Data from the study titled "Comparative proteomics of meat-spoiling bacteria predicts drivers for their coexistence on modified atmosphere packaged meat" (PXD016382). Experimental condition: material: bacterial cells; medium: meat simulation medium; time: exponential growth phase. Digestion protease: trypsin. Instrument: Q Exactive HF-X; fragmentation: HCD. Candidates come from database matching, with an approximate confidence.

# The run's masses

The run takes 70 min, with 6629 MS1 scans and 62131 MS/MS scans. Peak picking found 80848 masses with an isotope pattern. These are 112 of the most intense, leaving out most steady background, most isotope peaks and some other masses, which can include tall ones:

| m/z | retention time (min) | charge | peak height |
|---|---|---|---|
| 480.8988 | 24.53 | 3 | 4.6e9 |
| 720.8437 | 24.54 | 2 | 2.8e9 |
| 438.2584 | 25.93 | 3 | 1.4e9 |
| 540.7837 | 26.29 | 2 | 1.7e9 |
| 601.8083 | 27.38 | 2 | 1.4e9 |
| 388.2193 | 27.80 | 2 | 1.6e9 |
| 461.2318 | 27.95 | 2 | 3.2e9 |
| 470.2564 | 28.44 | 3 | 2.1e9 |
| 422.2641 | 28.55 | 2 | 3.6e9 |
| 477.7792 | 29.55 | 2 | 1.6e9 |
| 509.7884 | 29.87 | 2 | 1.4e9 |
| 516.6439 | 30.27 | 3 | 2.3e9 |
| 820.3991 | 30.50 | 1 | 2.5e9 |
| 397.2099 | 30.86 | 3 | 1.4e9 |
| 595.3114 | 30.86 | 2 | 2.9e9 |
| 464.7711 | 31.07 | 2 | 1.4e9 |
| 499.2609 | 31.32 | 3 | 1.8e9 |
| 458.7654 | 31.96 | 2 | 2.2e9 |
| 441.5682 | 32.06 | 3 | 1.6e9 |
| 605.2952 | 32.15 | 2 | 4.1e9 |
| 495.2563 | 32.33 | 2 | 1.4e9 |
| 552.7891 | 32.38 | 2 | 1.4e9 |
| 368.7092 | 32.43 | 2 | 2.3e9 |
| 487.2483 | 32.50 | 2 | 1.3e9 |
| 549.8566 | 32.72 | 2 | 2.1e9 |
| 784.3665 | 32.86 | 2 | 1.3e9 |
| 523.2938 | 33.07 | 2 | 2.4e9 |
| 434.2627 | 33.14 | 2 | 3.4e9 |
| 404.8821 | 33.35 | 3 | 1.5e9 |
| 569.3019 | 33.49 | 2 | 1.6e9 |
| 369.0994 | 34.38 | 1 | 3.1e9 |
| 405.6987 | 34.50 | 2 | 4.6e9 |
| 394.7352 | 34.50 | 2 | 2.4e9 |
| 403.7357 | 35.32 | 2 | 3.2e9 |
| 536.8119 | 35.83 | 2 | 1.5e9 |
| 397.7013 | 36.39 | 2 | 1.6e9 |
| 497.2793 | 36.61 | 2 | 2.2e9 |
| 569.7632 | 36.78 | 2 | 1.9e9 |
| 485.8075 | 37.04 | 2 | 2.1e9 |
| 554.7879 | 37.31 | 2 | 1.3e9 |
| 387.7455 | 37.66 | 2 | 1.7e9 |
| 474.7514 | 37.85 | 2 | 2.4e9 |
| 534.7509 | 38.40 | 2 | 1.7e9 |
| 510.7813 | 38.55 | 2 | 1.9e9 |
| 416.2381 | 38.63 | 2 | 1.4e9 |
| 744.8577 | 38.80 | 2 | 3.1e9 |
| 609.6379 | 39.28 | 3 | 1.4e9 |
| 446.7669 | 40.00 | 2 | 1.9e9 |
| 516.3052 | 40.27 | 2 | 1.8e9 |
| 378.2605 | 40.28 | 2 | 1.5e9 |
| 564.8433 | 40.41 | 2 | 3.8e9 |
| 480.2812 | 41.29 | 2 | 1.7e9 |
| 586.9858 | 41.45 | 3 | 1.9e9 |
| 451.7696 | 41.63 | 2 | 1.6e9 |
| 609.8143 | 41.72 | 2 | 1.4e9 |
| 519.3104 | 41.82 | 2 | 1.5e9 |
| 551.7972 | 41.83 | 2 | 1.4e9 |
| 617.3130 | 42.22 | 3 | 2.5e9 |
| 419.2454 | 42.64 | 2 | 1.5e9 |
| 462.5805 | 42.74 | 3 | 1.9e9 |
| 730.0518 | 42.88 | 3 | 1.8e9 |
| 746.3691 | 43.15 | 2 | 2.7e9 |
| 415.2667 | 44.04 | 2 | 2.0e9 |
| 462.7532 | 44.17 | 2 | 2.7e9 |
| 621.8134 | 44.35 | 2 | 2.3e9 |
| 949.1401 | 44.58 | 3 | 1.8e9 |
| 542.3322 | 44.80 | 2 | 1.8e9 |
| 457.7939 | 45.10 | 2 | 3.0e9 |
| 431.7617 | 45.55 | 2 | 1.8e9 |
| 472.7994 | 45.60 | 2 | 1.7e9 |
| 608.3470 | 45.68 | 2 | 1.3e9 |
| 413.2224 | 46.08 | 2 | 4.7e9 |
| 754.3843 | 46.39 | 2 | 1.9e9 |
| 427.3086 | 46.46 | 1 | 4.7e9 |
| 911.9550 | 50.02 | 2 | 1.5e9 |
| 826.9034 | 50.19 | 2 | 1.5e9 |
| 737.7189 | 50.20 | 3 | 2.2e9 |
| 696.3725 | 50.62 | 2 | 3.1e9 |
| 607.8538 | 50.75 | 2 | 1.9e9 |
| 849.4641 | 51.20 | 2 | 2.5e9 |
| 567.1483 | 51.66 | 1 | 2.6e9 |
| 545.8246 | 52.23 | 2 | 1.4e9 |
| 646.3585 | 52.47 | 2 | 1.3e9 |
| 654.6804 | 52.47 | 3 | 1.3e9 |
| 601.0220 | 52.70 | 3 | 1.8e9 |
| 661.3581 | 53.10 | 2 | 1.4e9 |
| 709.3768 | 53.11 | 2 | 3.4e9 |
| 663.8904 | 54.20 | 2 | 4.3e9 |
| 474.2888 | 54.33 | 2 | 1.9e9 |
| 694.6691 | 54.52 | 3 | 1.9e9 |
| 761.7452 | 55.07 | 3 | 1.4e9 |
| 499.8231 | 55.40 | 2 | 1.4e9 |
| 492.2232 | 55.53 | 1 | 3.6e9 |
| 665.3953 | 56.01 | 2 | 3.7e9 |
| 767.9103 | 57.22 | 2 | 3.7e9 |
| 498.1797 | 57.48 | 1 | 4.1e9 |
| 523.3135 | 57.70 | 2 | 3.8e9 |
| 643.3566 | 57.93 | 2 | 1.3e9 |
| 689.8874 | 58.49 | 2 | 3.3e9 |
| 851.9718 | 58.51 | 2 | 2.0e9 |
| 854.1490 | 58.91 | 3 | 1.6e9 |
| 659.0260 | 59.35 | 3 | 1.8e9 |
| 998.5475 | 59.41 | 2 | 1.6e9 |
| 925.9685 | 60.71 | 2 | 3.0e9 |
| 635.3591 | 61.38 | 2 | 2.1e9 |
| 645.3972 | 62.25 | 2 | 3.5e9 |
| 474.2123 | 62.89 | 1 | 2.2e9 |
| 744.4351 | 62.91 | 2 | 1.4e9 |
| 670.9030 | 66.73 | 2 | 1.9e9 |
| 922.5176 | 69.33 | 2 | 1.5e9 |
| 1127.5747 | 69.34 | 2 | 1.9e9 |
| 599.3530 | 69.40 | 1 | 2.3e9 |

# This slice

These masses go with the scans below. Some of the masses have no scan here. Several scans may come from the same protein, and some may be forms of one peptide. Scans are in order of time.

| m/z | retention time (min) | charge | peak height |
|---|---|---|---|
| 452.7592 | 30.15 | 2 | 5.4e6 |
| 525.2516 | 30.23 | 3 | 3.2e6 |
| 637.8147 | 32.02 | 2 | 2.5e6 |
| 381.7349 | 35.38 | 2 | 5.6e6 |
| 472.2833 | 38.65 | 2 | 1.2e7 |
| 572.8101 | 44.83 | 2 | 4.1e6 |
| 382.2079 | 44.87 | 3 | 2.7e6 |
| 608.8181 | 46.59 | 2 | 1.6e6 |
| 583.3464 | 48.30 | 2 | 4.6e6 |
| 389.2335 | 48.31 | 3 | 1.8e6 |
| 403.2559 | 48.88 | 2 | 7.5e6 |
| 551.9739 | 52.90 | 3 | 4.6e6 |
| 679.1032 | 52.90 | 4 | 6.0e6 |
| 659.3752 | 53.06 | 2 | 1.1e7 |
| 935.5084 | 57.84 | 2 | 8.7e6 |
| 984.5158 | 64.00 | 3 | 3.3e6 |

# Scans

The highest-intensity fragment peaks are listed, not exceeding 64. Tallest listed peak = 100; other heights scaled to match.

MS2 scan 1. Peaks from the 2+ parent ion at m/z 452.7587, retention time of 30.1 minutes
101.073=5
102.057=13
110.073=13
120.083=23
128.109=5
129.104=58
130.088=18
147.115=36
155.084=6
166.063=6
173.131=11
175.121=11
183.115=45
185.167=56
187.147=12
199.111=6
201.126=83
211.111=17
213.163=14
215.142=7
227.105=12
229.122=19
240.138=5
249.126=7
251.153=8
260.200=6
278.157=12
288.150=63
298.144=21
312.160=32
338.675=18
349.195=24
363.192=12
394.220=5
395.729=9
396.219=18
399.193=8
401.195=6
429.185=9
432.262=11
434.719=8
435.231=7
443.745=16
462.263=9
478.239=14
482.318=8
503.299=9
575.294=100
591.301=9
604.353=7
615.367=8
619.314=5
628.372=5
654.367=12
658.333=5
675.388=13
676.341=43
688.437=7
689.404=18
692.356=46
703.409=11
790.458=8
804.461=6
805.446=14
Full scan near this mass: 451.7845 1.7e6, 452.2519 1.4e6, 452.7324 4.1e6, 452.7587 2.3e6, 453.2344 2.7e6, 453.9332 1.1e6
Shortlist: {"VLTEVSEK": "very high, 99%"}
From: Transcription-repair-coupling factor (mfd, A0AAW9JMN0)
Peak labels:
129.104  y_1-H2O+
185.167  a_2+
692.356  y_6+
147.115  y_1+
130.088  y_1-NH3+
213.163  b_2+
805.446  y_7+
102.057  imm E
363.192  y_3+
591.301  y_5+
462.263  y_4+
394.220  y_7-H2O++
Another precursor seems to contribute: EVATAGLSR (2+, m/z 452.26): y_1+ 175.121, b_2+ 229.122, y_4+ 432.262, y_5+ 503.299, y_6+ 604.353, y_7+ 675.388

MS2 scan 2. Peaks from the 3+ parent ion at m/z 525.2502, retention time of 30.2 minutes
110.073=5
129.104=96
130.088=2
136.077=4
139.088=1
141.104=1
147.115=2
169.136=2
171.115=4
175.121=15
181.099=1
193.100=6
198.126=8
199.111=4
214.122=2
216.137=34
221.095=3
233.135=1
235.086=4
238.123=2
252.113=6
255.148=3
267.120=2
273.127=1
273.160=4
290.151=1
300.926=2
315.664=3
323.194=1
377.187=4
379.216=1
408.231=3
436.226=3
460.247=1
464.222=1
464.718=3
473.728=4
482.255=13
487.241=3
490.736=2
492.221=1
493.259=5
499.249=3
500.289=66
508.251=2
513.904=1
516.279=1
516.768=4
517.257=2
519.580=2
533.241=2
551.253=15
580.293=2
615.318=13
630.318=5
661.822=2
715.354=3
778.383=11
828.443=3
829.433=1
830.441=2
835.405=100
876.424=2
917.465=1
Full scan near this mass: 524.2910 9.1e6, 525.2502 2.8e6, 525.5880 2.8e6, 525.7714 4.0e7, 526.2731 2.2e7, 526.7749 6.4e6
Shortlist: {"NHYGNASSIHNFGR": "high, 90%"}
From: cysteine desulfurase (RAK27_16445, A0AAW9K7R8)
Peak labels:
175.121  y_1+
252.113  b_2+
630.318  y_5+
110.073  imm H
493.259  y_4+
235.086  b_2-NH3+
136.077  imm Y
487.241  y_13+++
315.664  y_5++
661.822  y_12++
519.580  precursor-NH3+++
830.441  y_7+
580.293  y_11++
917.465  y_8+
379.216  y_3+
Another precursor seems to contribute: SKGYDPIDR (2+, m/z 525.78): b_2+ 216.137, b_3+ 273.160, y_2+ 290.151, b_4+ 436.226, y_4+ 500.289, b_5+ 551.253, y_5+ 615.318, y_6+ 778.383, y_7+ 835.405, b_8+ 876.424

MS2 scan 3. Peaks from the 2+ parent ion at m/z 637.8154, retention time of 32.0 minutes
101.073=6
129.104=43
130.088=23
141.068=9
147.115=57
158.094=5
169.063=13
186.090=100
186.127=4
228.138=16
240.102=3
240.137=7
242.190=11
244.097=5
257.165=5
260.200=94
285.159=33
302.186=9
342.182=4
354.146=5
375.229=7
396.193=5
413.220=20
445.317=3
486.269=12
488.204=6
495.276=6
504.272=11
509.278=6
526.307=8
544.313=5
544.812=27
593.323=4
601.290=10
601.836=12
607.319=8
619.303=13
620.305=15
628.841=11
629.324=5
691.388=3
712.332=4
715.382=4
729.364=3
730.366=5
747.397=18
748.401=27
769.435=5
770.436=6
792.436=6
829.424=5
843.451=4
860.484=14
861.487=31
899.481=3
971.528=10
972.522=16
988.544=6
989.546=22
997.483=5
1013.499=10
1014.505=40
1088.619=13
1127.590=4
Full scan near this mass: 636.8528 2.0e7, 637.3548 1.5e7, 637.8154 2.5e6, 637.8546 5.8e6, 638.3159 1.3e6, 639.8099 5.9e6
Shortlist: {"[-17.0265]-QQNETMDGLKK": "high, 85%", "[-17.0265]-QQNETMDGKLK": "very low, 5%"}
The order of two neighbouring residues is in doubt.
From: Transcription-repair-coupling factor (mfd, A0AAW9JMN0)
Peak labels for the leading candidate:
147.115  y_1+
129.104  y_1-H2O+
130.088  y_1-NH3+
792.436  y_7+
101.073  imm Q
354.146  b_3+
445.317  y_4+
240.102  b_2+
691.388  y_6+
Another precursor seems to contribute: ANVQIKDEDLK (2+, m/z 636.85): b_2+ 186.090, y_2+ 260.200, b_3+ 285.159, y_3+ 375.229, b_4+ 413.220, y_4+ 504.272, b_5+ 526.307, y_5+ 619.303, y_6+ 747.397, b_7+ 769.435, y_7+ 860.484, y_8+ 988.544, b_9+ 1013.499

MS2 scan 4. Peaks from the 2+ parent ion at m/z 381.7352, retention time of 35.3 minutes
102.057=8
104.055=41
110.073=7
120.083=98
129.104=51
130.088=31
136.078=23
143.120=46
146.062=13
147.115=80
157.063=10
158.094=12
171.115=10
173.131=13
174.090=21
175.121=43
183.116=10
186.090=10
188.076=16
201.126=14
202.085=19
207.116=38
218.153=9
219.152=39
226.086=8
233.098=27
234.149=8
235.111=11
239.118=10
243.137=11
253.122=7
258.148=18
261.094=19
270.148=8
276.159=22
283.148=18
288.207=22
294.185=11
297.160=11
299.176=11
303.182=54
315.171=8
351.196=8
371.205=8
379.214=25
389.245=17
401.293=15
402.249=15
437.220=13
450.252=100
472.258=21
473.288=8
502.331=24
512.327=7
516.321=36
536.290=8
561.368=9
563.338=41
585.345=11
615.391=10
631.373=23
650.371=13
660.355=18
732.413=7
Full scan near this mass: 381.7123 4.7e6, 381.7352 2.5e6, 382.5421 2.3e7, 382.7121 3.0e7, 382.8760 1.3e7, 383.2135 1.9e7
Shortlist: {"FVANIAK": "low, 60%"}
From: Transcription-repair-coupling factor (mfd, A0AAW9JMN0), if the peptide is right
Peak labels:
120.083  imm F
147.115  y_1+
219.152  a_2+
516.321  y_5+
130.088  y_1-NH3+
201.126  y_2-NH3+
615.391  y_6+
218.153  y_2+

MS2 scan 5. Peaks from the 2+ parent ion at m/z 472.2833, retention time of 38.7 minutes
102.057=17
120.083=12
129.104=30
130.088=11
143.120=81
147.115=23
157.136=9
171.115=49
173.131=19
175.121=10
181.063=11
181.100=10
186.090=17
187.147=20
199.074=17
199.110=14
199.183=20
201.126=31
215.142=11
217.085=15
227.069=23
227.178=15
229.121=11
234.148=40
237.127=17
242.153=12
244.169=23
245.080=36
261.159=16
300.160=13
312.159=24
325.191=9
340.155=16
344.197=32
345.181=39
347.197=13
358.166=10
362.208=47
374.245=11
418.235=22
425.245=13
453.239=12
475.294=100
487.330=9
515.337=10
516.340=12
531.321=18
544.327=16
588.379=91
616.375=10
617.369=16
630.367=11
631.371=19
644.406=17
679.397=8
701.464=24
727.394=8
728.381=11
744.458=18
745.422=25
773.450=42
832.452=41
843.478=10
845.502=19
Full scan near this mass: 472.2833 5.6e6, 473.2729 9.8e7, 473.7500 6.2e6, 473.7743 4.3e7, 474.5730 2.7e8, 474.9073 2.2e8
Shortlist: {"AVEIIAAEK": "very high, 99%"}
From: cysteine desulfurase (RAK27_16445, A0AAW9K7R8)
Peak labels:
143.120  a_2+
171.115  b_2+
773.450  y_7+
129.104  y_1-H2O+
147.115  y_1+
418.235  y_4+
531.321  y_5+
102.057  imm E
644.406  y_6+
347.197  y_3+
300.160  b_3+
130.088  y_1-NH3+

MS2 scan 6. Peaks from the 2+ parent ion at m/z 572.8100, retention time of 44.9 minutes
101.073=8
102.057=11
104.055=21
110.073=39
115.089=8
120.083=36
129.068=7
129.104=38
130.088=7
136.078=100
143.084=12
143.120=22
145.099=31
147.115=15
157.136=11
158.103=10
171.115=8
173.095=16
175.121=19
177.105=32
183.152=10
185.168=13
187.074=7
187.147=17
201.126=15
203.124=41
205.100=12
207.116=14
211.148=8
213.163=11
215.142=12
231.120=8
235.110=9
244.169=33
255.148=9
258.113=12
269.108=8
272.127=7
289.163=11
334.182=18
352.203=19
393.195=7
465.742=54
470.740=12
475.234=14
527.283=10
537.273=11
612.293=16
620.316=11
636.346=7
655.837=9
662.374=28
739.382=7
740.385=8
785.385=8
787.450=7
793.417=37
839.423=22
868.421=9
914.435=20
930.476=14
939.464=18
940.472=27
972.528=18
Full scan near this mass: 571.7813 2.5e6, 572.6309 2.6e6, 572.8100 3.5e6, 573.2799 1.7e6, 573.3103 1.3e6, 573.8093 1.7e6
Shortlist: {"TLHMSMLGVR": "high, 90%"}
From: Transcription-repair-coupling factor (mfd, A0AAW9JMN0)
Peak labels:
465.742  y_8++
110.073  imm H
793.417  y_7+
662.374  y_6+
104.055  imm M
352.203  b_3+
175.121  y_1+
187.147  a_2+
930.476  y_8+
215.142  b_2+

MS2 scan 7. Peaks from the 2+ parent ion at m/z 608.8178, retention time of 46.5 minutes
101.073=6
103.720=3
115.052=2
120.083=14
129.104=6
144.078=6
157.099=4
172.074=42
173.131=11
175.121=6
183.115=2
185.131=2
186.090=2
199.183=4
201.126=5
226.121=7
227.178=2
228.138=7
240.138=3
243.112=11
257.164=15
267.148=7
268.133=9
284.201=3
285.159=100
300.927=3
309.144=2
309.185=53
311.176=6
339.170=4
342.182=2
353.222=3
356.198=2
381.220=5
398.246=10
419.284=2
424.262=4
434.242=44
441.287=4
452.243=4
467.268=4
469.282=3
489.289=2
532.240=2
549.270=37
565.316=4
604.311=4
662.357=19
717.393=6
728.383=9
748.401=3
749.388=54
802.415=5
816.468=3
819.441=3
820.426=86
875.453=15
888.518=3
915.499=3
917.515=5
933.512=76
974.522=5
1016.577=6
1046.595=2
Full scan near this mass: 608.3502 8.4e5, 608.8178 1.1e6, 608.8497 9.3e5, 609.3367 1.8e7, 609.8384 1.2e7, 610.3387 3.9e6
Shortlist: {"GGQVFYLYNR": "high, 90%"}
From: Transcription-repair-coupling factor (mfd, A0AAW9JMN0)
Peak labels:
875.453  y_6+
120.083  imm F
243.112  b_3+
728.383  y_5+
101.073  imm Q
175.121  y_1+
974.522  y_7+
565.316  y_4+
115.052  b_2+
342.182  b_4+
Another precursor seems to contribute: NGLLASLNSTAR (2+, m/z 608.85): b_2+ 172.074, b_3+ 285.159, b_4+ 398.246, y_4+ 434.242, b_5+ 469.282, y_7+ 748.401, y_8+ 819.441

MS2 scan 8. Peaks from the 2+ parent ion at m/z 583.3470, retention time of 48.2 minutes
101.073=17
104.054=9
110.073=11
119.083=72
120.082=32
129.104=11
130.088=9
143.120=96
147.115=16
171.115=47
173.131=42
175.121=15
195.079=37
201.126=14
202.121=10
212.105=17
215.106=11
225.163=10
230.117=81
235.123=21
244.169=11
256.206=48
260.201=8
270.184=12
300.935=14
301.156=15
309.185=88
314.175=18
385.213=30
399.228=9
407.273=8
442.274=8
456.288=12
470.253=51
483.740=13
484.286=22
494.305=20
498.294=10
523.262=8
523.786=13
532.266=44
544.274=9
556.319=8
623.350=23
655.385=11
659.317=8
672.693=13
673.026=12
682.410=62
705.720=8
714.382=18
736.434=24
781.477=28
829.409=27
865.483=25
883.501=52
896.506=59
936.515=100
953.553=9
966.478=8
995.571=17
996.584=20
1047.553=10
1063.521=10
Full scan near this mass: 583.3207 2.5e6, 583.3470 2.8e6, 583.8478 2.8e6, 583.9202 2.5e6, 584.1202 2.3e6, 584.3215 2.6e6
Shortlist: {"GLVDVVIGTHR": "very high, 99%"}
From: Transcription-repair-coupling factor (mfd, A0AAW9JMN0)
Peak labels:
143.120  a_2+
682.410  y_6+
896.506  y_8+
470.253  y_4+
171.115  b_2+
385.213  b_4+
781.477  y_7+
484.286  b_5+
314.175  int(VDV)
995.571  y_9+
175.121  y_1+
456.288  a_5+
270.184  b_3+
110.073  imm H
498.294  y_9++
Another precursor seems to contribute: TQAEIESFIK (2+, m/z 583.32): y_1+ 147.115, b_2+ 230.117, y_2+ 260.201, b_3+ 301.156, y_3+ 407.273, y_4+ 494.305, y_5+ 623.350, y_6+ 736.434, y_7+ 865.483, y_8+ 936.515

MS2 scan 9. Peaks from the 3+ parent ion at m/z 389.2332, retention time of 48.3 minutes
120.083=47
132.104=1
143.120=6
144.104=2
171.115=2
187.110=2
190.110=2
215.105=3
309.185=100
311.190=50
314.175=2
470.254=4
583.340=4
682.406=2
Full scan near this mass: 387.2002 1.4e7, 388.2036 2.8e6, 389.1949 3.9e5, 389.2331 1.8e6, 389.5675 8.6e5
The same neutral mass as scan 8, in a different charge state and at about the same time. Recurring here: scan 8's b_2+, y_4+ and y_6+.
Shortlist: {"GLVDVVIGTHR": "high, 90%"}
From: Transcription-repair-coupling factor (mfd, A0AAW9JMN0)
Peak labels:
143.120  a_2+
583.340  b_6+
470.254  y_4+
682.406  y_6+
171.115  b_2+

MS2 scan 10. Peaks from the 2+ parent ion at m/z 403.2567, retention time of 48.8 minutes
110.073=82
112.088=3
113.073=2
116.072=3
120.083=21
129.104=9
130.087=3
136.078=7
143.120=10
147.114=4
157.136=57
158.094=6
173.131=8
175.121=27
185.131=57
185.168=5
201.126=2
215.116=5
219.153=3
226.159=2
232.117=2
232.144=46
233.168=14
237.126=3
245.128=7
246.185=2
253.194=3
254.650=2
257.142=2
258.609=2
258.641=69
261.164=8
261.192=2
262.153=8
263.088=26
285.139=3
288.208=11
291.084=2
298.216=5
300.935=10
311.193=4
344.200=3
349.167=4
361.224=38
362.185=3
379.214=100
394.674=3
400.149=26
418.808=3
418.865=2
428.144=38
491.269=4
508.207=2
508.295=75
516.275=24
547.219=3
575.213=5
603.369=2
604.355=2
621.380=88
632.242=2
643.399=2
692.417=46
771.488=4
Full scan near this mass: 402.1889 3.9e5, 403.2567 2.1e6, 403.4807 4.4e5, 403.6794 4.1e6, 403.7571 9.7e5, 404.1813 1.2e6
Shortlist: {"LALFVSR": "very high, 99%"}
From: cysteine desulfurase (RAK27_16445, A0AAW9K7R8)
Peak labels:
621.380  y_5+
508.295  y_4+
157.136  a_2+
185.131  b_2+
692.417  y_6+
361.224  y_3+
175.121  y_1+
120.083  imm F
233.168  int(LF-CO)
261.164  int(LF)
262.153  y_2+
245.128  y_2-NH3+
158.094  y_1-NH3+
298.216  b_3+
311.193  y_5++
491.269  y_4-NH3+
344.200  y_3-NH3+
112.088  imm R-NH3
604.355  y_5-NH3+
603.369  y_5-H2O+
254.650  y_4++

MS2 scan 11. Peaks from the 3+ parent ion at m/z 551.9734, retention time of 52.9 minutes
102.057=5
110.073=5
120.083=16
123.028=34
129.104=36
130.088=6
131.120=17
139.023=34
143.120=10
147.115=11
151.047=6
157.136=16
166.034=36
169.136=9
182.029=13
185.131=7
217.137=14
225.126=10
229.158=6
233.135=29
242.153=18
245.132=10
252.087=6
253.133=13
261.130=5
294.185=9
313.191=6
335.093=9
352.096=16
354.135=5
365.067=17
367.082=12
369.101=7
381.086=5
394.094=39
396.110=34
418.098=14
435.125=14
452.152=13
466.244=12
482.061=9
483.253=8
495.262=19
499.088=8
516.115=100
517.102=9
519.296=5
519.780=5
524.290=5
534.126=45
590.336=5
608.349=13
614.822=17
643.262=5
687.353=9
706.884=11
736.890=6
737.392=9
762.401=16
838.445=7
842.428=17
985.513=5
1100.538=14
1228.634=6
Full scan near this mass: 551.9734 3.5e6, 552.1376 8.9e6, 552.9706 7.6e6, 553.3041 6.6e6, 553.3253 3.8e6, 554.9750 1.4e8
Shortlist: {"LQAIKDFTELGSGFK": "very high, 99%"}
From: Transcription-repair-coupling factor (mfd, A0AAW9JMN0)
Peak labels:
129.104  y_1-H2O+
495.262  y_5+
242.153  b_2+
614.822  y_11++
762.401  y_14-NH3++
120.083  imm F
1100.538  y_10+
608.349  y_6+
706.884  y_13++
147.115  y_1+
225.126  b_2-NH3+
737.392  y_7+
294.185  y_2+
838.445  y_8+
130.088  y_1-NH3+
313.191  b_3+
1228.634  y_11+
985.513  y_9+
102.057  imm E
590.336  y_6-H2O+

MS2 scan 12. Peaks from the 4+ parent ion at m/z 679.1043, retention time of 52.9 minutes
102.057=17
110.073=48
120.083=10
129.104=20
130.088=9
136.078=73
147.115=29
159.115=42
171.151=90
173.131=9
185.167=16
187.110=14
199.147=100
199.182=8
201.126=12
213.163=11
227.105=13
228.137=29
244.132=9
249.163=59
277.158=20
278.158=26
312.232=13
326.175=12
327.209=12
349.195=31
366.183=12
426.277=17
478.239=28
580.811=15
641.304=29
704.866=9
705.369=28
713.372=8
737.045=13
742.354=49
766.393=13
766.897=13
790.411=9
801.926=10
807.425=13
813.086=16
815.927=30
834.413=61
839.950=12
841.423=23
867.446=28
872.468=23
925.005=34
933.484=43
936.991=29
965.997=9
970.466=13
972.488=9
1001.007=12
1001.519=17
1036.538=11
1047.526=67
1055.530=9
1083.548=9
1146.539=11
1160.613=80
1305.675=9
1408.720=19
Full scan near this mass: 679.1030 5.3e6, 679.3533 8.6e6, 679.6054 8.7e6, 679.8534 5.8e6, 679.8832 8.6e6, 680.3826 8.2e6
Shortlist: {"IYLDHAATSPVHPEVLEVTYEAMK": "very high, 99%"}
From: cysteine desulfurase (RAK27_16445, A0AAW9K7R8)
Peak labels:
136.078  imm Y
249.163  a_2+
742.354  y_6+
110.073  imm H
349.195  y_3+
815.927  b_15++
936.991  b_17++
641.304  y_5+
147.115  y_1+
867.446  b_8-H2O+
478.239  y_4+
278.158  y_2+
841.423  y_7+
872.468  b_16++
129.104  y_1-H2O+
277.158  b_2+
1408.720  y_12+
102.057  imm E
813.086  y_22+++
185.167  int(VL-CO)
766.897  b_14++ M+1
970.466  y_8+
737.045  y_20+++
227.105  int(PE)
766.393  b_14++
326.175  int(PEV)
366.183  int(LDH)
201.126  int(VT)
213.163  int(VL)
1036.538  y_19++
972.488  b_9+
1305.675  b_12+
1083.548  y_9+
704.866  y_12++
173.131  int(VT-CO)
130.088  y_1-NH3+
244.132  int(AAT)
713.372  b_6+

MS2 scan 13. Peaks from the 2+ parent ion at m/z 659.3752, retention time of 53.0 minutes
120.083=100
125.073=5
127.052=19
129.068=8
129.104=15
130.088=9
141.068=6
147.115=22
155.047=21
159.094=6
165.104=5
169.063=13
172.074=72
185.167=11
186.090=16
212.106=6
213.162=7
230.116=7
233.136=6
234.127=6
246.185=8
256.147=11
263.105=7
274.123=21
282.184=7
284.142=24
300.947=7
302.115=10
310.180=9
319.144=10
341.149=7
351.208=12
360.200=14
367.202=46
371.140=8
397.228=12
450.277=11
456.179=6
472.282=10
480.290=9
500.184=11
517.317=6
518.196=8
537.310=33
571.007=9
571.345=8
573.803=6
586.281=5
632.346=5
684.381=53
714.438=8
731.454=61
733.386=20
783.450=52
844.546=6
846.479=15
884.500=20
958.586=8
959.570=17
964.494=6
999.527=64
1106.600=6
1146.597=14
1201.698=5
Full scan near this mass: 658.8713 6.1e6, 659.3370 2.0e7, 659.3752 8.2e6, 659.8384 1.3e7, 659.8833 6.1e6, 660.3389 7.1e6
Shortlist: {"AGTENIPAIVGFK via the M+1 peak": "very high, 99%"}
From: cysteine desulfurase (RAK27_16445, A0AAW9K7R8)
Peak labels:
120.083  imm F
731.454  y_7+
147.115  y_1+
129.104  y_1-H2O+
351.208  y_3+
450.277  y_4+
130.088  y_1-NH3+
958.586  y_9+
129.068  b_2+
230.116  b_3+
341.149  b_4-H2O+
282.184  int(IPA)
844.546  y_8+
212.106  b_3-H2O+
456.179  b_5-NH3+

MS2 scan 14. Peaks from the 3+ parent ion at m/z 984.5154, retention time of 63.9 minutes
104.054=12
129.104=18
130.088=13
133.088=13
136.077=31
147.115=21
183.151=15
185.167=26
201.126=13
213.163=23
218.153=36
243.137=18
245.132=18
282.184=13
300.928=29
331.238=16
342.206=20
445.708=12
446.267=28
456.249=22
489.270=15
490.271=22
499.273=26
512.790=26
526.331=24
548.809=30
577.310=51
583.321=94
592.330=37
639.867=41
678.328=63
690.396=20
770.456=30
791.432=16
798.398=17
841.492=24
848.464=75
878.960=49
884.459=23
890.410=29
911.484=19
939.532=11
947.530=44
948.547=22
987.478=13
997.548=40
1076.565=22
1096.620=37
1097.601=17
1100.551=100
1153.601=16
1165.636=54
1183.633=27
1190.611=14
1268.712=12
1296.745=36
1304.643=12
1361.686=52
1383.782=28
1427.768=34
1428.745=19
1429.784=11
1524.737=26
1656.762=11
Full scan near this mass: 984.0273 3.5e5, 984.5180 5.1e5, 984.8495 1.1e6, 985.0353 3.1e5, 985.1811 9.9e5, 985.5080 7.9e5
Shortlist: {"EAIRPDTTLVSIMYGNNEVGTLMDIAK": "very high, 99%"}
From: cysteine desulfurase (RAK27_16445, A0AAW9K7R8)
Peak labels:
583.321  b_11-H2O++
848.464  y_8+
1165.636  b_11-H2O+
1361.686  y_13+
577.310  y_5+
947.530  y_9+
639.867  b_12-H2O++
997.548  b_9+
1096.620  b_10+
592.330  b_11++
1296.745  b_12+
218.153  y_2+
1427.768  b_13+
136.077  imm Y
548.809  b_10++
446.267  y_4+
1183.633  b_11+
499.273  b_9++
1524.737  y_14+
185.167  int(LV-CO)
884.459  b_8+
213.163  int(LV)
490.271  b_9-H2O++
1076.565  y_10+
147.115  y_1+
690.396  y_6+
129.104  y_1-H2O+
245.132  int(IM)
791.432  y_7+
331.238  y_3+
1190.611  y_11+
201.126  y_2-NH3+
130.088  y_1-NH3+
1304.643  y_12+
104.054  imm M

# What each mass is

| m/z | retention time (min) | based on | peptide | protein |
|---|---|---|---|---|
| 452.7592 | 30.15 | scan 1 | VLTEVSEK | mfd |
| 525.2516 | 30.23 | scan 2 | NHYGNASSIHNFGR | cysteine desulfurase (A0AAW9K7R8) |
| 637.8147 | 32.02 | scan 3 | [-17.0265]-QQNETMDGLKK | mfd |
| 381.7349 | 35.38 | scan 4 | FVANIAK (uncertain) | mfd, if the peptide is right |
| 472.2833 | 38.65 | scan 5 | AVEIIAAEK | cysteine desulfurase (A0AAW9K7R8) |
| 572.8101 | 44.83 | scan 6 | TLHMSMLGVR | mfd |
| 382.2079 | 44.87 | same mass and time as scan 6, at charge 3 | TLHMSMLGVR | mfd |
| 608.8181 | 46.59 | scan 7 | GGQVFYLYNR | mfd |
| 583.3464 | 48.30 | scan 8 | GLVDVVIGTHR | mfd |
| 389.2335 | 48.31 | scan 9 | GLVDVVIGTHR | mfd |
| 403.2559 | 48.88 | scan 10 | LALFVSR | cysteine desulfurase (A0AAW9K7R8) |
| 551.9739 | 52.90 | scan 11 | LQAIKDFTELGSGFK | mfd |
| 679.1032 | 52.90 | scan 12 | IYLDHAATSPVHPEVLEVTYEAMK | cysteine desulfurase (A0AAW9K7R8) |
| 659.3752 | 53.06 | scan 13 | AGTENIPAIVGFK via the M+1 peak | cysteine desulfurase (A0AAW9K7R8) |
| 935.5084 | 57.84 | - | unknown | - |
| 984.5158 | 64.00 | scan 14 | EAIRPDTTLVSIMYGNNEVGTLMDIAK | cysteine desulfurase (A0AAW9K7R8) |

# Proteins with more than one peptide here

- Scans 1, 3, 6, 7, 8, 9 and 11: 6 peptides of Transcription-repair-coupling factor (mfd, A0AAW9JMN0). These scans cover residues 712-733, 783-792, 830-839, 942-949 and 951-965 of its 1177 residues. Scan 4 may belong here too.
- Scans 2, 5, 10, 12, 13 and 14: 6 peptides of cysteine desulfurase (RAK27_16445, A0AAW9K7R8). These scans cover residues 4-41, 135-161, 235-247, 249-257 and 371-377 of its 381 residues.